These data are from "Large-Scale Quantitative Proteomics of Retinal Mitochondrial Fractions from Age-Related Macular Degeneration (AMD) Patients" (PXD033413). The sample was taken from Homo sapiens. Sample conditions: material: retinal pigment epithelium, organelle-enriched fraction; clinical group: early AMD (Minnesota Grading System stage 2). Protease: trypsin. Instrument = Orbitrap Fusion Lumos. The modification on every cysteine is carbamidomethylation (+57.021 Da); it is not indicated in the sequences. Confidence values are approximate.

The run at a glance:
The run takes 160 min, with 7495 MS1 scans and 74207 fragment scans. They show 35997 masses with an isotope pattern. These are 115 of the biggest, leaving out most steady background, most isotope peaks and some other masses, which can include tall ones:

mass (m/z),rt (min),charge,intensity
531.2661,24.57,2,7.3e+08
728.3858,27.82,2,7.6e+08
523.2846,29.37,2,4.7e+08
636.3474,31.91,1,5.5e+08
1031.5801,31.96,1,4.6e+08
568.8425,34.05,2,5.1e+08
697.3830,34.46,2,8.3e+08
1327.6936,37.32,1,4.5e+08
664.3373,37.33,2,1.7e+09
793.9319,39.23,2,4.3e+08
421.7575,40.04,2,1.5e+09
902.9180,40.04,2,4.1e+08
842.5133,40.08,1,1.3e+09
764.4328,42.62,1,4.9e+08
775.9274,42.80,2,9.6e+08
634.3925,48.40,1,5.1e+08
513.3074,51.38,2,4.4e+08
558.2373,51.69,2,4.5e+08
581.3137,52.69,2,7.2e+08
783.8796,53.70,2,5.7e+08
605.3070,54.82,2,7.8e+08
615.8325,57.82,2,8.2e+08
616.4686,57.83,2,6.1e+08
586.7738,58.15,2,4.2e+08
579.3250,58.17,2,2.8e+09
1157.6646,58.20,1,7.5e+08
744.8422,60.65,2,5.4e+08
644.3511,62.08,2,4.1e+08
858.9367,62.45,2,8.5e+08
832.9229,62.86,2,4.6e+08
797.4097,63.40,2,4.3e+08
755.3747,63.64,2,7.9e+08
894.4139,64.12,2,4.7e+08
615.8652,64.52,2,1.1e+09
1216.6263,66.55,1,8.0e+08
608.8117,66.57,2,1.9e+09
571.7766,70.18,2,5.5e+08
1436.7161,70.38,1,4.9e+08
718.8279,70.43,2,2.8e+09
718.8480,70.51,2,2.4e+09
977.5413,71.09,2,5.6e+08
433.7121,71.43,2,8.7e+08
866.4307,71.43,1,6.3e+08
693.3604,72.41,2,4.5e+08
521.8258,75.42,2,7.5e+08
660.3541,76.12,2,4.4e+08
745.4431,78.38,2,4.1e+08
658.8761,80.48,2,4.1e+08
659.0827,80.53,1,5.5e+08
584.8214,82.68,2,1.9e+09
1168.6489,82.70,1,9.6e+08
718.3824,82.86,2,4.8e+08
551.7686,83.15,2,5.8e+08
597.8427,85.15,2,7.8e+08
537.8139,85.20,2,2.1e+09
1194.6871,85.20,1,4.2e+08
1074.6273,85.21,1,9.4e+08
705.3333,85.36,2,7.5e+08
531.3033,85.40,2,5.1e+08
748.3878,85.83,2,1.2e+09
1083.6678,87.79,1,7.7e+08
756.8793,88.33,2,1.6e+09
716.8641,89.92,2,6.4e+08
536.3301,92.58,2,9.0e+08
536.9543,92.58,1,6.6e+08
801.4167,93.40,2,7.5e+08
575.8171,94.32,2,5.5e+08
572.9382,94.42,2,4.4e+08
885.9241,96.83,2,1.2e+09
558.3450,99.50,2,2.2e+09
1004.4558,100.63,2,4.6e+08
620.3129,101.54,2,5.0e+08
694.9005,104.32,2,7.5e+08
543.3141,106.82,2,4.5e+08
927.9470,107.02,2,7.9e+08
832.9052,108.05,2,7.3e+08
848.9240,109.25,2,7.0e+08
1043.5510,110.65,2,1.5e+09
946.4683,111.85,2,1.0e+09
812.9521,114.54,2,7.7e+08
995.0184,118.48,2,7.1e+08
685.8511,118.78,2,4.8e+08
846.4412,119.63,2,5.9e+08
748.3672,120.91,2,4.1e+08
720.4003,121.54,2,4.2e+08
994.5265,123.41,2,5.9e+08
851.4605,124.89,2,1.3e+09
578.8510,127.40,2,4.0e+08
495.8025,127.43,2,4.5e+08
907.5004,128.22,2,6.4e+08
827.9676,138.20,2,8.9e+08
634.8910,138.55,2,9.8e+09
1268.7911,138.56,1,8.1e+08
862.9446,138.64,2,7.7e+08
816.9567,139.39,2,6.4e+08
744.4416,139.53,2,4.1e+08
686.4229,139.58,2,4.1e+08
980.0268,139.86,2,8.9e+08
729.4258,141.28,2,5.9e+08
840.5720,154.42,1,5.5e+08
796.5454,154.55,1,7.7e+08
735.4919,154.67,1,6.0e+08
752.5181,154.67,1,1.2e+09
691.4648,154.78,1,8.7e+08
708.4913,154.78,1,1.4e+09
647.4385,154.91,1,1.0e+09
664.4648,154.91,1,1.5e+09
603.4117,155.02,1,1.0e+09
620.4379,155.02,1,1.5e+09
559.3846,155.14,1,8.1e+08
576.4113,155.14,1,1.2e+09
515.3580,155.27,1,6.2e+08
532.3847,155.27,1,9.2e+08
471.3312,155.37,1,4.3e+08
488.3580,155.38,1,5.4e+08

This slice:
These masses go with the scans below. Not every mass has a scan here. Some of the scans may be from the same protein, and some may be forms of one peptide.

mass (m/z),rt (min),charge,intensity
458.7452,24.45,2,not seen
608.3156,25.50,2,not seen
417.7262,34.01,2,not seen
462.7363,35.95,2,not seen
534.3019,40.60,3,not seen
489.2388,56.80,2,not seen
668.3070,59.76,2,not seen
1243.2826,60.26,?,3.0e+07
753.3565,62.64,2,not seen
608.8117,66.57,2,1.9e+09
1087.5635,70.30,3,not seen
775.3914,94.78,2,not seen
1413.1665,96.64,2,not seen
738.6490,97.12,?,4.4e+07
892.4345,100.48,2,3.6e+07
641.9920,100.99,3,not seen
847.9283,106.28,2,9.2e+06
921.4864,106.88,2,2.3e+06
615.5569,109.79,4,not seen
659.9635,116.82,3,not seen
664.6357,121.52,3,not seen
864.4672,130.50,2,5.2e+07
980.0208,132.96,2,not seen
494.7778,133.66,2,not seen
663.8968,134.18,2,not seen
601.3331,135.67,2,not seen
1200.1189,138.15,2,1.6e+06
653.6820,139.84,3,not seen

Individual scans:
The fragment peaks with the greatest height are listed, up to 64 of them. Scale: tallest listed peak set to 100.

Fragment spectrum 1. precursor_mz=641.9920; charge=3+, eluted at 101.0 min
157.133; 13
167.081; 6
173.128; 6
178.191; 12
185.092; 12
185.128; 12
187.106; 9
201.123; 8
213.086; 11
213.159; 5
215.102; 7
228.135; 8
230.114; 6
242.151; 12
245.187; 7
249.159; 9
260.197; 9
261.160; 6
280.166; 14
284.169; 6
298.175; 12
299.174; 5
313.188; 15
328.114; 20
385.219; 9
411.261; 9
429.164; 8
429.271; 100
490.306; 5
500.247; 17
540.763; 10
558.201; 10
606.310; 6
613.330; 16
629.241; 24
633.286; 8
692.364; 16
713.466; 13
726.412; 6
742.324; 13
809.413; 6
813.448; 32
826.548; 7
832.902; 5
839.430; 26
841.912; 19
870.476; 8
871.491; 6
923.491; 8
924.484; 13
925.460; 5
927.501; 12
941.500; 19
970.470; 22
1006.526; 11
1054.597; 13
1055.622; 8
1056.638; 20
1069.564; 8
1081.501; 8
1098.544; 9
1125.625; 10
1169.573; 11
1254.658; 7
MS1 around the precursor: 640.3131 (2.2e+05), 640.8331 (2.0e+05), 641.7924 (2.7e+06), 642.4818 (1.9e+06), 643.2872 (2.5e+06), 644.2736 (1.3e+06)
Call: GALPDDTEALQSLIDTHK (confidence 0.99)
Labelled peaks: b3 242.151 | y2 284.169 | internal-ALQ 313.188 | internal-PDD 328.114 | y3 385.219 | internal-PDDT 429.164 | y4 500.247 | internal-PDDTE 558.201 | y5 613.330 | internal-PDDTEA 629.241 | y6 726.412 | y7 813.448 | y15-H2O(2+) 832.902 | y15(2+) 841.912 | y8-H2O 923.491 | y8-NH3 924.484 | y17-NH3(2+) 925.460 | y8 941.500 | y9 1054.597 | y10 1125.625 | y11 1254.658

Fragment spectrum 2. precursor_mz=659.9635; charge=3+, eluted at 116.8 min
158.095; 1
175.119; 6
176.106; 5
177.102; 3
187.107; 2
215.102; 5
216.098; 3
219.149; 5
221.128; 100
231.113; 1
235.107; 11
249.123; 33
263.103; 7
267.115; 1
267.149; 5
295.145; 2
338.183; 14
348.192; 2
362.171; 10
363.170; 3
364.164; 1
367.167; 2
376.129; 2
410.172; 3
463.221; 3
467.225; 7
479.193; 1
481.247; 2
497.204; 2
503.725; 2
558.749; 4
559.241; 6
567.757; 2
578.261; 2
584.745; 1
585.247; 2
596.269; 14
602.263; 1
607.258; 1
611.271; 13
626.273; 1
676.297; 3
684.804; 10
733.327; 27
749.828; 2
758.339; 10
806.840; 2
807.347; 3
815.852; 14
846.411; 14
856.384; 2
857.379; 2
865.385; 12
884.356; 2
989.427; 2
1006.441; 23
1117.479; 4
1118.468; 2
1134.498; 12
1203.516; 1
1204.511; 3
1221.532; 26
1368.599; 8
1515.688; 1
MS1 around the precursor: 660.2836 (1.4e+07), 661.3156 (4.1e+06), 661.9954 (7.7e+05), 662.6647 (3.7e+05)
Call: TFVDFFSQCLHEEYR (confidence 0.99)
Labelled peaks: y1 175.119 | internal-VD-CO 187.107 | internal-VD 215.102 | internal-SQ 216.098 | a2 221.128 | b2-H2O 231.113 | internal-FS 235.107 | b2 249.123 | internal-DF 263.103 | internal-FF-CO 267.149 | internal-FF 295.145 | y2 338.183 | b3 348.192 | internal-FVD 362.171 | y5(2+) 367.167 | internal-SQC 376.129 | internal-DFF 410.172 | b4 463.221 | y3 467.225 | internal-DFFS 497.204 | y7(2+) 503.725 | y8-H2O(2+) 558.749 | y8-NH3(2+) 559.241 | y8(2+) 567.757 | y4-H2O 578.261 | y4 596.269 | y9-H2O(2+) 602.263 | y9(2+) 611.271 | y10-NH3(2+) 676.297 | y10(2+) 684.804 | y5 733.327 | y11-NH3(2+) 749.828 | y11(2+) 758.339 | y12-H2O(2+) 806.840 | y12-H2O(2+)+i 807.347 | y12(2+) 815.852 | y6 846.411 | y13-H2O(2+) 856.384 | y13(2+) 865.385 | y7 1006.441 | y8-NH3 1117.479 | y8 1134.498 | y9-H2O 1203.516 | y9-NH3 1204.511 | y9 1221.532 | y10 1368.599

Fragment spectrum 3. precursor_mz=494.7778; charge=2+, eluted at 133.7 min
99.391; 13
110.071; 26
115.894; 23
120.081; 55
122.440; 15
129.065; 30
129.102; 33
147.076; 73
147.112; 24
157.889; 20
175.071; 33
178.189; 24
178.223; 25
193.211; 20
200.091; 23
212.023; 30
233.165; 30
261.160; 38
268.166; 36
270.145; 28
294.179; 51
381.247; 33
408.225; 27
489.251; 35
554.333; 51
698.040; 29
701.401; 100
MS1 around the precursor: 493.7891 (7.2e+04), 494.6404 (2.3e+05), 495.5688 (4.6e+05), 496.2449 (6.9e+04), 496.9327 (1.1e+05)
Call: SSLFFLFK (confidence 0.99)
Labelled peaks: immonium F 120.081 | y1-H2O 129.102 | a2 147.076 | y1 147.112 | b2 175.071 | internal-LF-CO 233.165 | internal-LF 261.160 | b3-H2O 270.145 | y2 294.179 | internal-LFF 408.225 | y4 554.333 | y5 701.401

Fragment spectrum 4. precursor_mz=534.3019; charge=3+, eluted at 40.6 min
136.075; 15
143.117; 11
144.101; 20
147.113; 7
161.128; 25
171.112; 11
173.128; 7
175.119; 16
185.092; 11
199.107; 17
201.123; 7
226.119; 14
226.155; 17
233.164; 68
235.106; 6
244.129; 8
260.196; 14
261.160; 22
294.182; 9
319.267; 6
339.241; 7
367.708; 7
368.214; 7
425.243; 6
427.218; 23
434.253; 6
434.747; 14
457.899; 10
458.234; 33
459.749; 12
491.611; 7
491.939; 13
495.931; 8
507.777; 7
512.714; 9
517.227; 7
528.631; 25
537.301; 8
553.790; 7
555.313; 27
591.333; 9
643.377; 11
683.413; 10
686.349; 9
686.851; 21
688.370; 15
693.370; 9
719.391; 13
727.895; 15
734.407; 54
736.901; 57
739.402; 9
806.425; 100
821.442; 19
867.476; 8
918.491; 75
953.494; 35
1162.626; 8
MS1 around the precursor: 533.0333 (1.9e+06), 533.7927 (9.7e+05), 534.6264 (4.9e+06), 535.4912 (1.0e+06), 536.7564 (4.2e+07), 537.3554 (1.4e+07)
Call: KPTLDKPSPETFVK(+14.02) (confidence 0.85)
Labelled peaks: y1-H2O 143.117 | y1-NH3 144.101 | y1 161.128 | internal-PT-CO 171.112 | internal-PS 185.092 | internal-PT 199.107 | b2 226.155 | internal-DK 244.129 | y2 260.196 | y6(2+) 367.708 | b8-H2O(2+) 425.243 | internal-PTLD 427.218 | b8(2+) 434.253 | y8(2+) 459.749 | p-NH3(3+) 528.631 | b5-H2O 537.301 | b5 555.313 | b6 683.413 | y12(2+) 688.370 | y13-H2O(2+) 727.895 | y6 734.407 | y13(2+) 736.901 | y7 821.442 | y8 918.491

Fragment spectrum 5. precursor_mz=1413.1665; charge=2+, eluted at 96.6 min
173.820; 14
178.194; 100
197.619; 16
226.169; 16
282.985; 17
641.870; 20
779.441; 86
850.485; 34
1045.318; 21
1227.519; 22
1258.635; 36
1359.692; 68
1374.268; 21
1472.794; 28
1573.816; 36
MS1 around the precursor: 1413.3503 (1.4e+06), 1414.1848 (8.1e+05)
Call: VEGDTCSLNEFTITGSTYAPIGEVHK (confidence 0.60)
Labelled peaks: y7 779.441 | y8 850.485 | y12 1258.635 | y13 1359.692 | y14 1472.794 | y15 1573.816

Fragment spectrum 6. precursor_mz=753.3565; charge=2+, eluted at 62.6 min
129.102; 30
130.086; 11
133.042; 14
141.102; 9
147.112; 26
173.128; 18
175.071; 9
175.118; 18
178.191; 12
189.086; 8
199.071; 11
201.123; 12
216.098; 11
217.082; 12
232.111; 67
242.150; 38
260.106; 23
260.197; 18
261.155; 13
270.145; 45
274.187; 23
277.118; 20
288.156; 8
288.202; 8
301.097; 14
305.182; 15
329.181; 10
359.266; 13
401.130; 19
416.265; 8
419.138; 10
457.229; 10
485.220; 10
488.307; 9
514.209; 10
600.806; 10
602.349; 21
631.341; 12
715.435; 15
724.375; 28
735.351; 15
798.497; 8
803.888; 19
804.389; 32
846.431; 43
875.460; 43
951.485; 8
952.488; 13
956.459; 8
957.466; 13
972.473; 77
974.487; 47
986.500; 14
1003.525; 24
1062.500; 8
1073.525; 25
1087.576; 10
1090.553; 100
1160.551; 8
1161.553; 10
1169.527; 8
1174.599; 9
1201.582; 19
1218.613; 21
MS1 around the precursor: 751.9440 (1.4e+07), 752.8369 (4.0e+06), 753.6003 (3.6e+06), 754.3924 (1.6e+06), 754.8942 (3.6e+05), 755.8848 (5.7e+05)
Call: DTDSLQSQIEDVR (confidence 0.99)
Labelled peaks: y1 175.118 | a2 189.086 | b2-H2O 199.071 | b2 217.082 | y2 274.187 | b4-H2O 401.130 | b4 419.138 | b5-H2O 514.209 | y5 631.341 | y7 846.431 | y8-NH3 957.466 | y8 974.487 | y9 1087.576 | y10 1174.599

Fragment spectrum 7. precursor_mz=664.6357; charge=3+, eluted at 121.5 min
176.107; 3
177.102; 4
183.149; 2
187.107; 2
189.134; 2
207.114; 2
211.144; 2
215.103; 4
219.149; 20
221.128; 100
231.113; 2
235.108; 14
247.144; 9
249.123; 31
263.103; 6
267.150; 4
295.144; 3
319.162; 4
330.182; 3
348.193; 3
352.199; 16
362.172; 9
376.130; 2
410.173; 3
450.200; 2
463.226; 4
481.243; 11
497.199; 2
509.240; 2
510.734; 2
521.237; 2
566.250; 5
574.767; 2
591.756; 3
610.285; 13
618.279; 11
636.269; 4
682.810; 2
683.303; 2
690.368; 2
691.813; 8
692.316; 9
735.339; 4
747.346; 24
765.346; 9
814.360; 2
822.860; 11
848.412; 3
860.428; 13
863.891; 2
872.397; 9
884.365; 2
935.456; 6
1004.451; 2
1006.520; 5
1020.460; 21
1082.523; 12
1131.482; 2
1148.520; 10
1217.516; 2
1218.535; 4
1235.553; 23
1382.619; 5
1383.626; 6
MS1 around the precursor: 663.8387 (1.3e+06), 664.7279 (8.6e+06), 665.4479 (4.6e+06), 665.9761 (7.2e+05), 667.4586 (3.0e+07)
Relative to scan 2, this peptide measures about 14.02 Da heavier. Shared peaks include scan 2's b2, b3 and b4. Shifted by that mass: that scan's y1 to 189.134, y2 to 352.199, y3 to 481.243, y5 to 747.346, y6 to 860.428.
Call: TFVDFFSQCLHEEYR(+14.02) (confidence 0.90)
Labelled peaks: internal-VD-CO 187.107 | y1 189.134 | internal-FS-CO 207.114 | internal-VD 215.103 | internal-FV-CO 219.149 | a2 221.128 | b2-H2O 231.113 | internal-FS 235.108 | internal-FV 247.144 | b2 249.123 | internal-DF 263.103 | internal-FF-CO 267.150 | internal-FF 295.144 | b3-H2O 330.182 | b3 348.193 | y2 352.199 | internal-FVD 362.172 | internal-SQC 376.130 | internal-DFF 410.173 | b4 463.226 | y3 481.243 | internal-FVDF 509.240 | y7(2+) 510.734 | y8-NH3(2+) 566.250 | y8(2+) 574.767 | b5 610.285 | y9(2+) 618.279 | b11-H2O(2+) 682.810 | b11-NH3(2+) 683.303 | b11(2+) 691.813 | b11(2+)+i 692.316 | y5 747.346 | y11(2+) 765.346 | y12(2+) 822.860 | y6 860.428 | y13-NH3(2+) 863.891 | y13(2+) 872.397 | y7 1020.460 | y8-NH3 1131.482 | y8 1148.520 | y9-NH3 1218.535 | y9 1235.553 | b11 1382.619 | b11+i 1383.626

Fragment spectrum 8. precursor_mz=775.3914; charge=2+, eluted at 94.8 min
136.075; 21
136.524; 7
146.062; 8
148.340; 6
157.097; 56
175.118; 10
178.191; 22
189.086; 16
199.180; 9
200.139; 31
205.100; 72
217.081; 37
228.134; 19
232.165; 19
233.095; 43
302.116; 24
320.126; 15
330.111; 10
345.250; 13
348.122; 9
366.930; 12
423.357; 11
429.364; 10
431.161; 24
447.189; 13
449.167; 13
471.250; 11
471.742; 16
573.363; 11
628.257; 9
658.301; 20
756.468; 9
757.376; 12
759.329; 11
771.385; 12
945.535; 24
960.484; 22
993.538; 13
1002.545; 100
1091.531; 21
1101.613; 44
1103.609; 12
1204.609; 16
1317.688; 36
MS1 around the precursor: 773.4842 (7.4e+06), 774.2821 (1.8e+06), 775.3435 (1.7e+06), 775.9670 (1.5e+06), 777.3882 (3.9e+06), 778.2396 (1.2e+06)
Call: unknown

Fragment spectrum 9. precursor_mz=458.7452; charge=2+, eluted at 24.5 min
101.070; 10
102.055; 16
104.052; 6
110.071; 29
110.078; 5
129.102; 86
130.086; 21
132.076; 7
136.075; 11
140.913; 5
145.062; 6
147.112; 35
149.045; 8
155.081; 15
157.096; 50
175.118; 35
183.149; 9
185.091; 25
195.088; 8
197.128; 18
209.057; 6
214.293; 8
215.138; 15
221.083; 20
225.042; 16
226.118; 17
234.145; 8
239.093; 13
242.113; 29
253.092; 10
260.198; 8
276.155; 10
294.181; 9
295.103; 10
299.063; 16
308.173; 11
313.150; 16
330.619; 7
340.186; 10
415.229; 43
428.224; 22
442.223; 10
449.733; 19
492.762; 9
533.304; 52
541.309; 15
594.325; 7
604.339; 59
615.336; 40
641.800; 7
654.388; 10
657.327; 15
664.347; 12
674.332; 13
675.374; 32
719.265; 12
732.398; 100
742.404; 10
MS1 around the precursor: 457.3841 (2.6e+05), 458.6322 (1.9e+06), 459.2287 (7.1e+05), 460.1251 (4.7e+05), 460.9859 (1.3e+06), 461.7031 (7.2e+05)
Call: SPGAAGLTSR (confidence 0.99)
Labelled peaks: internal-PG 155.081 | a2 157.096 | y1 175.118 | b2 185.091 | internal-LT-H2O 197.128 | internal-LT 215.138 | internal-PGA 226.118 | b3 242.113 | b4 313.150 | y9(2+) 415.229 | y5 533.304 | y6 604.339 | y7 675.374 | y8 732.398
Further peaks fit a co-eluting peptide: KGDECELLGHSK, 3+, precursor 458.22. Ions: y1 147.112 | y2 234.145 | y4 428.224 | y5 541.309 | y6 654.388 | b6 719.265

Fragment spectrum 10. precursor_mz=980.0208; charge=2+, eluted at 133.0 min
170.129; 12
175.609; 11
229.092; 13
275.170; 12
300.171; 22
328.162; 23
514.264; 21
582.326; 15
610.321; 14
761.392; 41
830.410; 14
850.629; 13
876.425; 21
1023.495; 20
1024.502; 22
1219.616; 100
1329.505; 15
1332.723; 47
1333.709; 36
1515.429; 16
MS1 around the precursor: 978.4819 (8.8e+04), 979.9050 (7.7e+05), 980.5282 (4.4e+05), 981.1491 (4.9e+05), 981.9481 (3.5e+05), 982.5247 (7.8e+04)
Call: ISVNNVLPVFDNLMQQK (confidence 0.90)
Labelled peaks: internal-NN 229.092 | y2 275.170 | internal-VNN 328.162 | y10(2+) 610.321 | y6 761.392 | y7 876.425 | y8 1023.495 | y8+i 1024.502 | y10 1219.616 | y11 1332.723

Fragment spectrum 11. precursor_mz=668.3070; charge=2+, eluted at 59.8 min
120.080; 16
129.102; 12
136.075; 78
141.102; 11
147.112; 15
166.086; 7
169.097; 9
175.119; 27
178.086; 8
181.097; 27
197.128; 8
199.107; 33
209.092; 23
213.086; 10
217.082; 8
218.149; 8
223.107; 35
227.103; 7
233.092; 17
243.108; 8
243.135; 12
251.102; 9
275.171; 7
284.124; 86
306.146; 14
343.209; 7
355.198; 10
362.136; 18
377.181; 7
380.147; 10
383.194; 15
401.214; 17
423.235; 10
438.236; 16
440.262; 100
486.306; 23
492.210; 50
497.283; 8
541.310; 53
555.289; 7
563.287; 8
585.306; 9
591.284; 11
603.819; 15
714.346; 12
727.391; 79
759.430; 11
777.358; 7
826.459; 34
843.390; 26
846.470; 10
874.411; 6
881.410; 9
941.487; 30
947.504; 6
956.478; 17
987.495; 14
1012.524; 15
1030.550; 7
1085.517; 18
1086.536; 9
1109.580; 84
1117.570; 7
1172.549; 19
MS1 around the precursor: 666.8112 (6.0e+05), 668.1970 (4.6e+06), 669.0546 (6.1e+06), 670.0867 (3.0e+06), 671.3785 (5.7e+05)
Call: YSEIEEFYQK (confidence 0.99)
Labelled peaks: immonium F 120.080 | y1-H2O 129.102 | immonium Y 136.075 | y1 147.112 | a2 223.107 | b2-H2O 233.092 | b2 251.102 | y2 275.171 | b3-H2O 362.136 | b3 380.147 | y3 438.236 | y4 585.306 | y5 714.346 | y6 843.390 | y7 956.478 | y8 1085.517 | y9 1172.549
Further peaks fit a co-eluting peptide: EPPADVWTPPAR, 2+, precursor 668.34. Ions: y1 175.119 | b2 227.103 | y3 343.209 | y4 440.262 | y5 541.310 | y6 727.391 | y7 826.459 | y8 941.487 | y9 1012.524 | y10 1109.580

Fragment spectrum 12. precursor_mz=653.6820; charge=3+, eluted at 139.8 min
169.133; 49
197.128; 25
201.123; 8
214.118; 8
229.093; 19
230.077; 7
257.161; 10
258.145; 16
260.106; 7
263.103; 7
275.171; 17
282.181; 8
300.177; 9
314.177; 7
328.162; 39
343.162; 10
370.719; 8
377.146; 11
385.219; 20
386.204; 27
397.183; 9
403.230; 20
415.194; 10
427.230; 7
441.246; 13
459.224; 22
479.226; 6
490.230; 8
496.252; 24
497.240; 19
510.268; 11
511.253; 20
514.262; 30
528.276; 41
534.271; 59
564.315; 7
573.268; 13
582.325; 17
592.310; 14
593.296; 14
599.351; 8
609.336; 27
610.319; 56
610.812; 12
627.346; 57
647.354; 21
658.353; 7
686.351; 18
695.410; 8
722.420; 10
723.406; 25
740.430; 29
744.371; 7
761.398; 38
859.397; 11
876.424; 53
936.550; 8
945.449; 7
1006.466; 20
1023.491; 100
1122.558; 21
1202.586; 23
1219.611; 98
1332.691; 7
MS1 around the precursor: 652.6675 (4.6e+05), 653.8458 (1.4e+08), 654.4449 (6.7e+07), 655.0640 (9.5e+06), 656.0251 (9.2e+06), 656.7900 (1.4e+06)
Same neutral mass as scan 10, at another charge, but 7 min later. The peaks in common include that scan's y2, y6, y7, y8 and y10.
Call: ISVNNVLPVFDNLMQQK (confidence 0.99)
Labelled peaks: internal-PV-CO 169.133 | internal-PV 197.128 | b2 201.123 | internal-VN 214.118 | internal-NN 229.093 | internal-DN 230.077 | y2-H2O 257.161 | y2-NH3 258.145 | internal-MQ 260.106 | internal-FD 263.103 | y2 275.171 | b3-H2O 282.181 | internal-VNN 328.162 | internal-DNL 343.162 | internal-FDN 377.146 | y3-H2O 385.219 | y3-NH3 386.204 | y3 403.230 | internal-SVNN 415.194 | internal-VNNV 427.230 | internal-NNVL 441.246 | internal-PVFD 459.224 | internal-FDNL 490.230 | b5-H2O 510.268 | b5-NH3 511.253 | b5 528.276 | y4 534.271 | internal-PVFDN 573.268 | a6 599.351 | b6-H2O 609.336 | b6 627.346 | y5 647.354 | internal-PVFDNL 686.351 | b7-H2O 722.420 | b7-NH3 723.406 | b7 740.430 | y6-NH3 744.371 | y6 761.398 | y7-NH3 859.397 | y7 876.424 | b9 936.550 | y8-NH3 1006.466 | y8 1023.491 | y9 1122.558 | y10-NH3 1202.586 | y10 1219.611 | y11 1332.691

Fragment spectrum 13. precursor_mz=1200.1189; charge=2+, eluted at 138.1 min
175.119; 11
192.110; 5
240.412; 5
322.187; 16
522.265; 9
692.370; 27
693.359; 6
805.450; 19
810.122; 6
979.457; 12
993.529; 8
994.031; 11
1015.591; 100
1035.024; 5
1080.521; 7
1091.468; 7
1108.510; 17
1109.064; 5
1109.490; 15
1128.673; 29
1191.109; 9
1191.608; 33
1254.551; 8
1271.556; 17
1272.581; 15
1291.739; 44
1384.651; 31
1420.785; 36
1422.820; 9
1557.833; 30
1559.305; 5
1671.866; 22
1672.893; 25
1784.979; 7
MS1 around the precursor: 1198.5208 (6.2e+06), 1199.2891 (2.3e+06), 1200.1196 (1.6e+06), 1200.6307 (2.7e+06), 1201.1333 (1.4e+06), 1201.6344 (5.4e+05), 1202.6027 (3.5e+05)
Call: IANDNSLNHEYLPILGLAEFR (confidence 0.99)
Labelled peaks: y1 175.119 | y2 322.187 | y4 522.265 | y6 692.370 | y7 805.450 | b9 979.457 | y17(2+) 993.529 | y17(2+)+i 994.031 | y9 1015.591 | b10-NH3 1091.468 | b10 1108.510 | y10 1128.673 | p-H2O(2+) 1191.109 | p-NH3(2+) 1191.608 | b11-NH3 1254.551 | b11 1271.556 | y11 1291.739 | b12 1384.651 | y12 1420.785 | y13 1557.833 | y14 1671.866 | y15 1784.979

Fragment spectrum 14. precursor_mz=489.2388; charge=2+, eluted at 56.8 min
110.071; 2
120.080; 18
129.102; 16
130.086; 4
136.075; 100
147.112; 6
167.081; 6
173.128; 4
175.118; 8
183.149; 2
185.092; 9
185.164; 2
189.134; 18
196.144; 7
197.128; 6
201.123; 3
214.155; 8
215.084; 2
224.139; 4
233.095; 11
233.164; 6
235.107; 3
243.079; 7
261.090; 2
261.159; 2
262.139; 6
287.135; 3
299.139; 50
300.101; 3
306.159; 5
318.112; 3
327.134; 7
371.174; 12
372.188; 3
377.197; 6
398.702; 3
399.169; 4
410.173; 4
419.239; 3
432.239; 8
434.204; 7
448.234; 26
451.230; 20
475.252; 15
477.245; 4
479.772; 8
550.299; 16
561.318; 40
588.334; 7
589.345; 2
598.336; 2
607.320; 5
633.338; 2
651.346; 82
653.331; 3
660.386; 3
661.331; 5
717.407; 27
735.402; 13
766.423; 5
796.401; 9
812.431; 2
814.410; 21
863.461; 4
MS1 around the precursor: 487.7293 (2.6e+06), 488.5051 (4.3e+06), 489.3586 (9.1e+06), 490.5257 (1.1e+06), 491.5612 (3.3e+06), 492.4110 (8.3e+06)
Call: YYTVFDR(+14.02) (confidence 0.65); or YYTVFD(+14.02)R (confidence 0.25)
Labelled peaks (best match): immonium F 120.080 | immonium Y 136.075 | internal-TV-CO 173.128 | y1 189.134 | internal-TV 201.123 | y2-NH3 287.135 | a2 299.139 | b2 327.134 | y6-H2O(2+) 398.702 | b3-H2O 410.173 | y3-NH3 434.204 | y3 451.230 | y4 550.299 | y5-H2O 633.338 | y5 651.346 | y6-H2O 796.401 | y6 814.410

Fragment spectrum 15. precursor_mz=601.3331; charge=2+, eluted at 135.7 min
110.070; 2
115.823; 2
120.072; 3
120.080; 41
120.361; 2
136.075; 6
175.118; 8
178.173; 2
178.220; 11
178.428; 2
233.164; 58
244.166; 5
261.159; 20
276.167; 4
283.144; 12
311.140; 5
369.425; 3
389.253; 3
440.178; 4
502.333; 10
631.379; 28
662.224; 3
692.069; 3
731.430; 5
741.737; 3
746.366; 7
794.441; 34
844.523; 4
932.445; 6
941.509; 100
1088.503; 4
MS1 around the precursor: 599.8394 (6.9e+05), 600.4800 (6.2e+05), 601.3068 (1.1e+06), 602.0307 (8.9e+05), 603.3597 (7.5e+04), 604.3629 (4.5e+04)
Call: FIFYELLTR (confidence 0.99)
Labelled peaks: immonium F 120.080 | immonium Y 136.075 | y1 175.118 | a2 233.164 | b2 261.159 | y2 276.167 | internal-FY-CO 283.144 | internal-FY 311.140 | y3 389.253 | internal-FYE 440.178 | y4 502.333 | y5 631.379 | y6 794.441 | y7 941.509

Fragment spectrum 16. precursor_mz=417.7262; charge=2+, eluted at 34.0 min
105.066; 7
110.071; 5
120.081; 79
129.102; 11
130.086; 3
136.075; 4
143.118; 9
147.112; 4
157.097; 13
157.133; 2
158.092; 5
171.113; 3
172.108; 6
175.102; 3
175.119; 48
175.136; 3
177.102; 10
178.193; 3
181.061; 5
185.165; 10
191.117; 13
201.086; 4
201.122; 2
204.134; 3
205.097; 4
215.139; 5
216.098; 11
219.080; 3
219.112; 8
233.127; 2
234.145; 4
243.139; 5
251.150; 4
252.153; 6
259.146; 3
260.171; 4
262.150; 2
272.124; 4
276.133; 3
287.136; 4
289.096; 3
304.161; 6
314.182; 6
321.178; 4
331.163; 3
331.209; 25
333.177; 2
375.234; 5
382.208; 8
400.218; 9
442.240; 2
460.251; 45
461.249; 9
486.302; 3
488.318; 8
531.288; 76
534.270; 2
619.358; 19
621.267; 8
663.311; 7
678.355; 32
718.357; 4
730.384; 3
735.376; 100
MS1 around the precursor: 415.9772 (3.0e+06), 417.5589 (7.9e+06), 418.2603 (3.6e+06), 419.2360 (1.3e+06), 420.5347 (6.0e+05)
Call: VGFAEAAR(+14.02) (confidence 0.35)
Labelled peaks: immonium F 120.081 | a2 129.102 | b2 157.097 | y1-NH3 172.108 | internal-GF-CO 177.102 | internal-FA-CO 191.117 | internal-AE 201.086 | internal-GF 205.097 | internal-FA 219.112 | y2 260.171 | internal-AEA 272.124 | internal-GFA 276.133 | b3 304.161 | y3-NH3 314.182 | y3 331.209 | y4-H2O 442.240 | y4 460.251 | y5 531.288 | y6 678.355 | y7-NH3 718.357 | y7 735.376

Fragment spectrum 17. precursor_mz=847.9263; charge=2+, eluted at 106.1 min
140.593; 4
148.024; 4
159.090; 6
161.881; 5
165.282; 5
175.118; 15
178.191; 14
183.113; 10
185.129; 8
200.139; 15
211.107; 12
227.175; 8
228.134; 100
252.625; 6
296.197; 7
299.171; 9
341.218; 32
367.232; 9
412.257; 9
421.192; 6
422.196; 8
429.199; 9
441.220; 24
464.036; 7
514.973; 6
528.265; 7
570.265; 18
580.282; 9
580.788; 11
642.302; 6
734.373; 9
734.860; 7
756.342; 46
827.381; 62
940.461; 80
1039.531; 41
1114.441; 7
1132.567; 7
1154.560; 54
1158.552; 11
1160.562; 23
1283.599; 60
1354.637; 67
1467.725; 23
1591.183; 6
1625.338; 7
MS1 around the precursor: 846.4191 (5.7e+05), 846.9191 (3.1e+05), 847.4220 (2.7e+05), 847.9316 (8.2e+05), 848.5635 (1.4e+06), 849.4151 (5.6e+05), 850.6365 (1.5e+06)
Call: INLAEDVLAWEHER (confidence 0.99)
Labelled peaks: immonium W 159.090 | y1 175.118 | internal-LA 185.129 | a2 200.139 | b2-NH3 211.107 | b2 228.134 | internal-NLA 299.171 | b3 341.218 | b4 412.257 | internal-LAED 429.199 | y3 441.220 | y4 570.265 | y10(2+) 642.302 | y12(2+) 734.373 | y5 756.342 | y6 827.381 | y7 940.461 | y8 1039.531 | y9 1154.560 | y10 1283.599 | y11 1354.637 | y12 1467.725

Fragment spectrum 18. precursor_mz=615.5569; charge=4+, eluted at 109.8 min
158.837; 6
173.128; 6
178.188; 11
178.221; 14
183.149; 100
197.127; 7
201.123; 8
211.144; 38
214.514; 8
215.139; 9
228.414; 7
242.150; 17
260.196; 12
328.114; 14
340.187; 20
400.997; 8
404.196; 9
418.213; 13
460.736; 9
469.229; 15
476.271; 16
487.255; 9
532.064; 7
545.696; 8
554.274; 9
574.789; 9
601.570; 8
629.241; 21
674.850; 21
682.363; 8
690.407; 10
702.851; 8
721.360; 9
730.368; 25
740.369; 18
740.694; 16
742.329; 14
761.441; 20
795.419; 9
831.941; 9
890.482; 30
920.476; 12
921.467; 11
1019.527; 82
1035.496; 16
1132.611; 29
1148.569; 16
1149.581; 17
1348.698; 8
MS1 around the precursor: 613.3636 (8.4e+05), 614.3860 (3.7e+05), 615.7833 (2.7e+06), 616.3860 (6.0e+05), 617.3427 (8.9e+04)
Compared with scan 1, this peptide measures about 535.24 Da heavier. Shared peaks include scan 1's b3. Moved by the same mass: scan 1's y3 to 920.476 (y7 here), y4 to 1035.496 (y8 here), y5 to 1148.569 (y9 here), y7 to 1348.698 (y11 here).
Call: GALPDDTEALQSLIDTHKEFMK (confidence 0.90)
Labelled peaks: b3 242.150 | y7(2+) 460.736 | y4 554.274 | y9(2+) 574.789 | y11(2+) 674.850 | y5 682.363 | y12-NH3(2+) 730.368 | y13(2+) 795.419 | y7 920.476 | y8 1035.496 | y9 1148.569 | y9+i 1149.581 | y11 1348.698

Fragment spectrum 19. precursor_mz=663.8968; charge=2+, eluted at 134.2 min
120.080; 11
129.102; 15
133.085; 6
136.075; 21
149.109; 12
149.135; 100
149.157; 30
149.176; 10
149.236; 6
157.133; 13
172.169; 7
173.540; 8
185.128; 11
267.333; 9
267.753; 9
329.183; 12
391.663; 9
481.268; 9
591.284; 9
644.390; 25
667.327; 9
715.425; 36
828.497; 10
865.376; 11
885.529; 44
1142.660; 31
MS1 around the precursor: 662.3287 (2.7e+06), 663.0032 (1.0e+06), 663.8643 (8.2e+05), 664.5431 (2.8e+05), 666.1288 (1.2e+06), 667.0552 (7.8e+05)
Call: IASGLGLAWIVGR(+14.02) (confidence 0.85)
Labelled peaks: a2 157.133 | b2 185.128 | b4 329.183 | b6-H2O 481.268 | y5 644.390 | y6 715.425 | y7 828.497 | y8 885.529 | y11 1142.660

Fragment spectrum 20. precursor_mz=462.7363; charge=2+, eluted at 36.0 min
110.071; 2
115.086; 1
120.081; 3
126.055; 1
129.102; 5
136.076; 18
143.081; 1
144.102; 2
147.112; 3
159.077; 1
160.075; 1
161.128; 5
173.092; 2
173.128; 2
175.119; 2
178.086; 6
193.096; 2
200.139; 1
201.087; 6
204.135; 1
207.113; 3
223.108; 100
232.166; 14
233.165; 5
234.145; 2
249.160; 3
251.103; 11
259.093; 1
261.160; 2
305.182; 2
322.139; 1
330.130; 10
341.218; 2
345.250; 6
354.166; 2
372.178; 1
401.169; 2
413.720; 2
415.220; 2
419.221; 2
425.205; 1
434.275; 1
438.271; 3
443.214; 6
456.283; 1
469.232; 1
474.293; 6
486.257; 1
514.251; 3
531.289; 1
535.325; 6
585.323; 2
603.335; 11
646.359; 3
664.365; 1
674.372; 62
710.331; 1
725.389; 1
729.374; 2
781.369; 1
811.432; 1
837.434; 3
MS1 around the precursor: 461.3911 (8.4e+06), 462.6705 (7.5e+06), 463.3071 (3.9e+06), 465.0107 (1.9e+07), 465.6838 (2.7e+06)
Call: no confident match

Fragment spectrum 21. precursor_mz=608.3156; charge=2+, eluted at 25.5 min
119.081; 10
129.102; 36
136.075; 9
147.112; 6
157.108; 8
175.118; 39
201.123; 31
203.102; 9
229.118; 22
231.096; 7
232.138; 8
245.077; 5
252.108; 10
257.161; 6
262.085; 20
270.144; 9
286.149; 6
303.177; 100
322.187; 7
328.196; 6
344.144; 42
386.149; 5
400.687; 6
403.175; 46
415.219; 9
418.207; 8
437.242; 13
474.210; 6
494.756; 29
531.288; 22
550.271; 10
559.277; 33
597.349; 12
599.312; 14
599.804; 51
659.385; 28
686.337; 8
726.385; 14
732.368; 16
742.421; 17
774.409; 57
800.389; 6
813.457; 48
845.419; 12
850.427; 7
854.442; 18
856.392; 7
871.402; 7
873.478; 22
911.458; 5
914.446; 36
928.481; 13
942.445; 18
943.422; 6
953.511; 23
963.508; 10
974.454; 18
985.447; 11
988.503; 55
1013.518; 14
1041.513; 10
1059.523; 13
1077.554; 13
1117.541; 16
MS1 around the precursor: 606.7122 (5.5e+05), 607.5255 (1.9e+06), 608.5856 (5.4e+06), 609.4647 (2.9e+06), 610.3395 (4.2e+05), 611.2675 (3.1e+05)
Call: RMDAPASAAAVR (confidence 0.99)
Labelled peaks: y1-H2O 157.108 | y1 175.118 | y2-NH3 257.161 | y3-NH3 328.196 | b3-NH3 386.149 | b8(2+) 400.687 | b3 403.175 | b4 474.210 | p-H2O(2+) 599.312 | p-NH3(2+) 599.804 | y8 742.421 | y9 813.457 | b9 871.402 | y10-NH3 911.458 | y10 928.481 | b10 942.445 | a11 1013.518 | b11 1041.513 | y11 1059.523
Further peaks fit a co-eluting peptide: VEDVDKLDQR, 2+, precursor 608.81. Ions: b2 229.118 | y2 303.177 | b3 344.144 | y3 418.207 | y4 531.288 | y5 659.385 | b6 686.337 | y6 774.409 | y7 873.478 | b8 914.446 | y8 988.503 | y9 1117.541

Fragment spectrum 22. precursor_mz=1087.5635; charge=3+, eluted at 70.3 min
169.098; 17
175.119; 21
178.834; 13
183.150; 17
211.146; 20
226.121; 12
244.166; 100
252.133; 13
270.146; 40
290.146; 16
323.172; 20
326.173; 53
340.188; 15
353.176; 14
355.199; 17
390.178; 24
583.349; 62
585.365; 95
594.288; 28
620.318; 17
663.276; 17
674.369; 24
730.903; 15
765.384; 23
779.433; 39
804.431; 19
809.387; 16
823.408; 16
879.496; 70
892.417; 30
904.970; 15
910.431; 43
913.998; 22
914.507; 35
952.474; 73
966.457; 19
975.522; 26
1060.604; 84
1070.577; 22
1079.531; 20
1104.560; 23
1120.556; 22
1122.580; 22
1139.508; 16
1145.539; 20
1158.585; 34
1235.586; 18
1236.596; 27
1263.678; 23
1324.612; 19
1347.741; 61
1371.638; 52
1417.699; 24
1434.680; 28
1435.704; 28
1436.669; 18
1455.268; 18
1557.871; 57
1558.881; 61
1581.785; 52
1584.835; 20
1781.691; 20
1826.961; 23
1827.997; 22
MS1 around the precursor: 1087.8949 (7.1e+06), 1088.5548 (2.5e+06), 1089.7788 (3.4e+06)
Call: TPGPPSAQSSPIDAQPATPLPQKDPAQPLEPK (confidence 0.90)
Labelled peaks: y2 244.166 | internal-PGP 252.133 | internal-PAT 270.146 | internal-PID 326.173 | internal-PLE 340.188 | b4 353.176 | y3-H2O 355.199 | y5 583.349 | y12(2+) 674.369 | y13(2+) 730.903 | y14(2+) 779.433 | b9 823.408 | y8 879.496 | b10-H2O 892.417 | b10 910.431 | y17(2+) 913.998 | y17(2+)+i 914.507 | b12 1120.556 | b13 1235.586 | b13+i 1236.596 | y12 1347.741 | b15 1434.680 | y14 1557.871 | y14+i 1558.881

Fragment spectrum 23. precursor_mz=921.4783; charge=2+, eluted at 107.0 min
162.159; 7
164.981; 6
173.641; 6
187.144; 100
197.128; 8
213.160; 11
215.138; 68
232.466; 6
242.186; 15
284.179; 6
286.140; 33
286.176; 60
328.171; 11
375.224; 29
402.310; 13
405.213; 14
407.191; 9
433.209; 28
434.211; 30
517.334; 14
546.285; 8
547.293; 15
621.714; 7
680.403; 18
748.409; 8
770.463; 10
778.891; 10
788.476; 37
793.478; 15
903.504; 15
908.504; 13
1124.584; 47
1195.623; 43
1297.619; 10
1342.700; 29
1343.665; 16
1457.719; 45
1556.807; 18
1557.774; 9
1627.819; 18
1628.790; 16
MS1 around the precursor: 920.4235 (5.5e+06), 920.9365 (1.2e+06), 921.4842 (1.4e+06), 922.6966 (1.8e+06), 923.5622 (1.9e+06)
Call: TIAVDFASEDIYDK(+14.02)IK (confidence 0.80); or TIAVDFASEDIYD(+14.02)KIK (confidence 0.05)
Labelled peaks (best match): a2 187.144 | b2-H2O 197.128 | b2 215.138 | y2-H2O 242.186 | internal-AVD 286.140 | b3 286.176 | y3 402.310 | internal-AVDF 433.209 | y4 517.334 | y5 680.403 | y13(2+) 778.891 | y6 793.478 | y7 908.504 | y9 1124.584 | y10 1195.623 | y11 1342.700 | y12 1457.719 | y13 1556.807 | y14 1627.819

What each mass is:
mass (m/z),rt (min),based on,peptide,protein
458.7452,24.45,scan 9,SPGAAGLTSR,HS1BP3
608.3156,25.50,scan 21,RMDAPASAAAVR,AKR7A2
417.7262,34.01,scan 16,VGFAEAAR(+14.02) (only a guess),"CTSD, if the peptide is right"
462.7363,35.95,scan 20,unknown,-
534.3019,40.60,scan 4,KPTLDKPSPETFVK(+14.02),HSD17B12
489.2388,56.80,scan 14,YYTVFDR(+14.02) (site uncertain),CTSD
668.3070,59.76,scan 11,YSEIEEFYQK,HS1BP3
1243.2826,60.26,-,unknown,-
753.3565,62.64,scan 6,DTDSLQSQIEDVR,MACF1
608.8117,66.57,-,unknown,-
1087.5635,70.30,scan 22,TPGPPSAQSSPIDAQPATPLPQKDPAQPLEPK,SYNJ1
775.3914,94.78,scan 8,unknown,-
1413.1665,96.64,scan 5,VEGDTCSLNEFTITGSTYAPIGEVHK (uncertain),"ATP2A2, if the peptide is right"
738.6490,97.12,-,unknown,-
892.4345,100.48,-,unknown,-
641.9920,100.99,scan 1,GALPDDTEALQSLIDTHK,MACF1
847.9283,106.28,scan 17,INLAEDVLAWEHER,NCLN
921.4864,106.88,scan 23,TIAVDFASEDIYDK(+14.02)IK (site uncertain),HSD17B12
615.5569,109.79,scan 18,GALPDDTEALQSLIDTHKEFMK,MACF1
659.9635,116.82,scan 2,TFVDFFSQCLHEEYR,HSD17B12
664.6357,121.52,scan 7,TFVDFFSQCLHEEYR(+14.02),HSD17B12
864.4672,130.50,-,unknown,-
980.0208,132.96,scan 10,ISVNNVLPVFDNLMQQK,CTSD
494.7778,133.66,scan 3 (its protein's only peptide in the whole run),SSLFFLFK,ARMCX1 (rests on one peptide)
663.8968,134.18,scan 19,IASGLGLAWIVGR(+14.02),MGST3
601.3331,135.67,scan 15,FIFYELLTR,PDE1C
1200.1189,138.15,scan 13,IANDNSLNHEYLPILGLAEFR,GOT1
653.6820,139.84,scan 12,ISVNNVLPVFDNLMQQK,CTSD

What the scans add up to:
- Scans 1, 6 and 18: 3 peptides of Microtubule-actin cross-linking factor 1, isoforms 1/2/3/4/5 (MACF1, Q9UPN3). These scans cover residues 5156-5168 and 6796-6817 of its 7388 residues.
- Scans 2, 4, 7 and 23: 3 peptides of Very-long-chain 3-oxoacyl-CoA reductase (HSD17B12, Q53GQ0). These scans cover residues 104-119, 207-221 and 244-257 of its 312 residues.
- Scans 9 and 11: 2 peptides of HCLS1-binding protein 3 (HS1BP3, Q53T59). These scans cover residues 71-80 and 139-148 of its 392 residues.
- Scans 10, 12 and 14: 2 peptides of Cathepsin D (CTSD, P07339). These scans cover residues 206-222 and 393-399 of its 412 residues. Scan 16 may belong here too.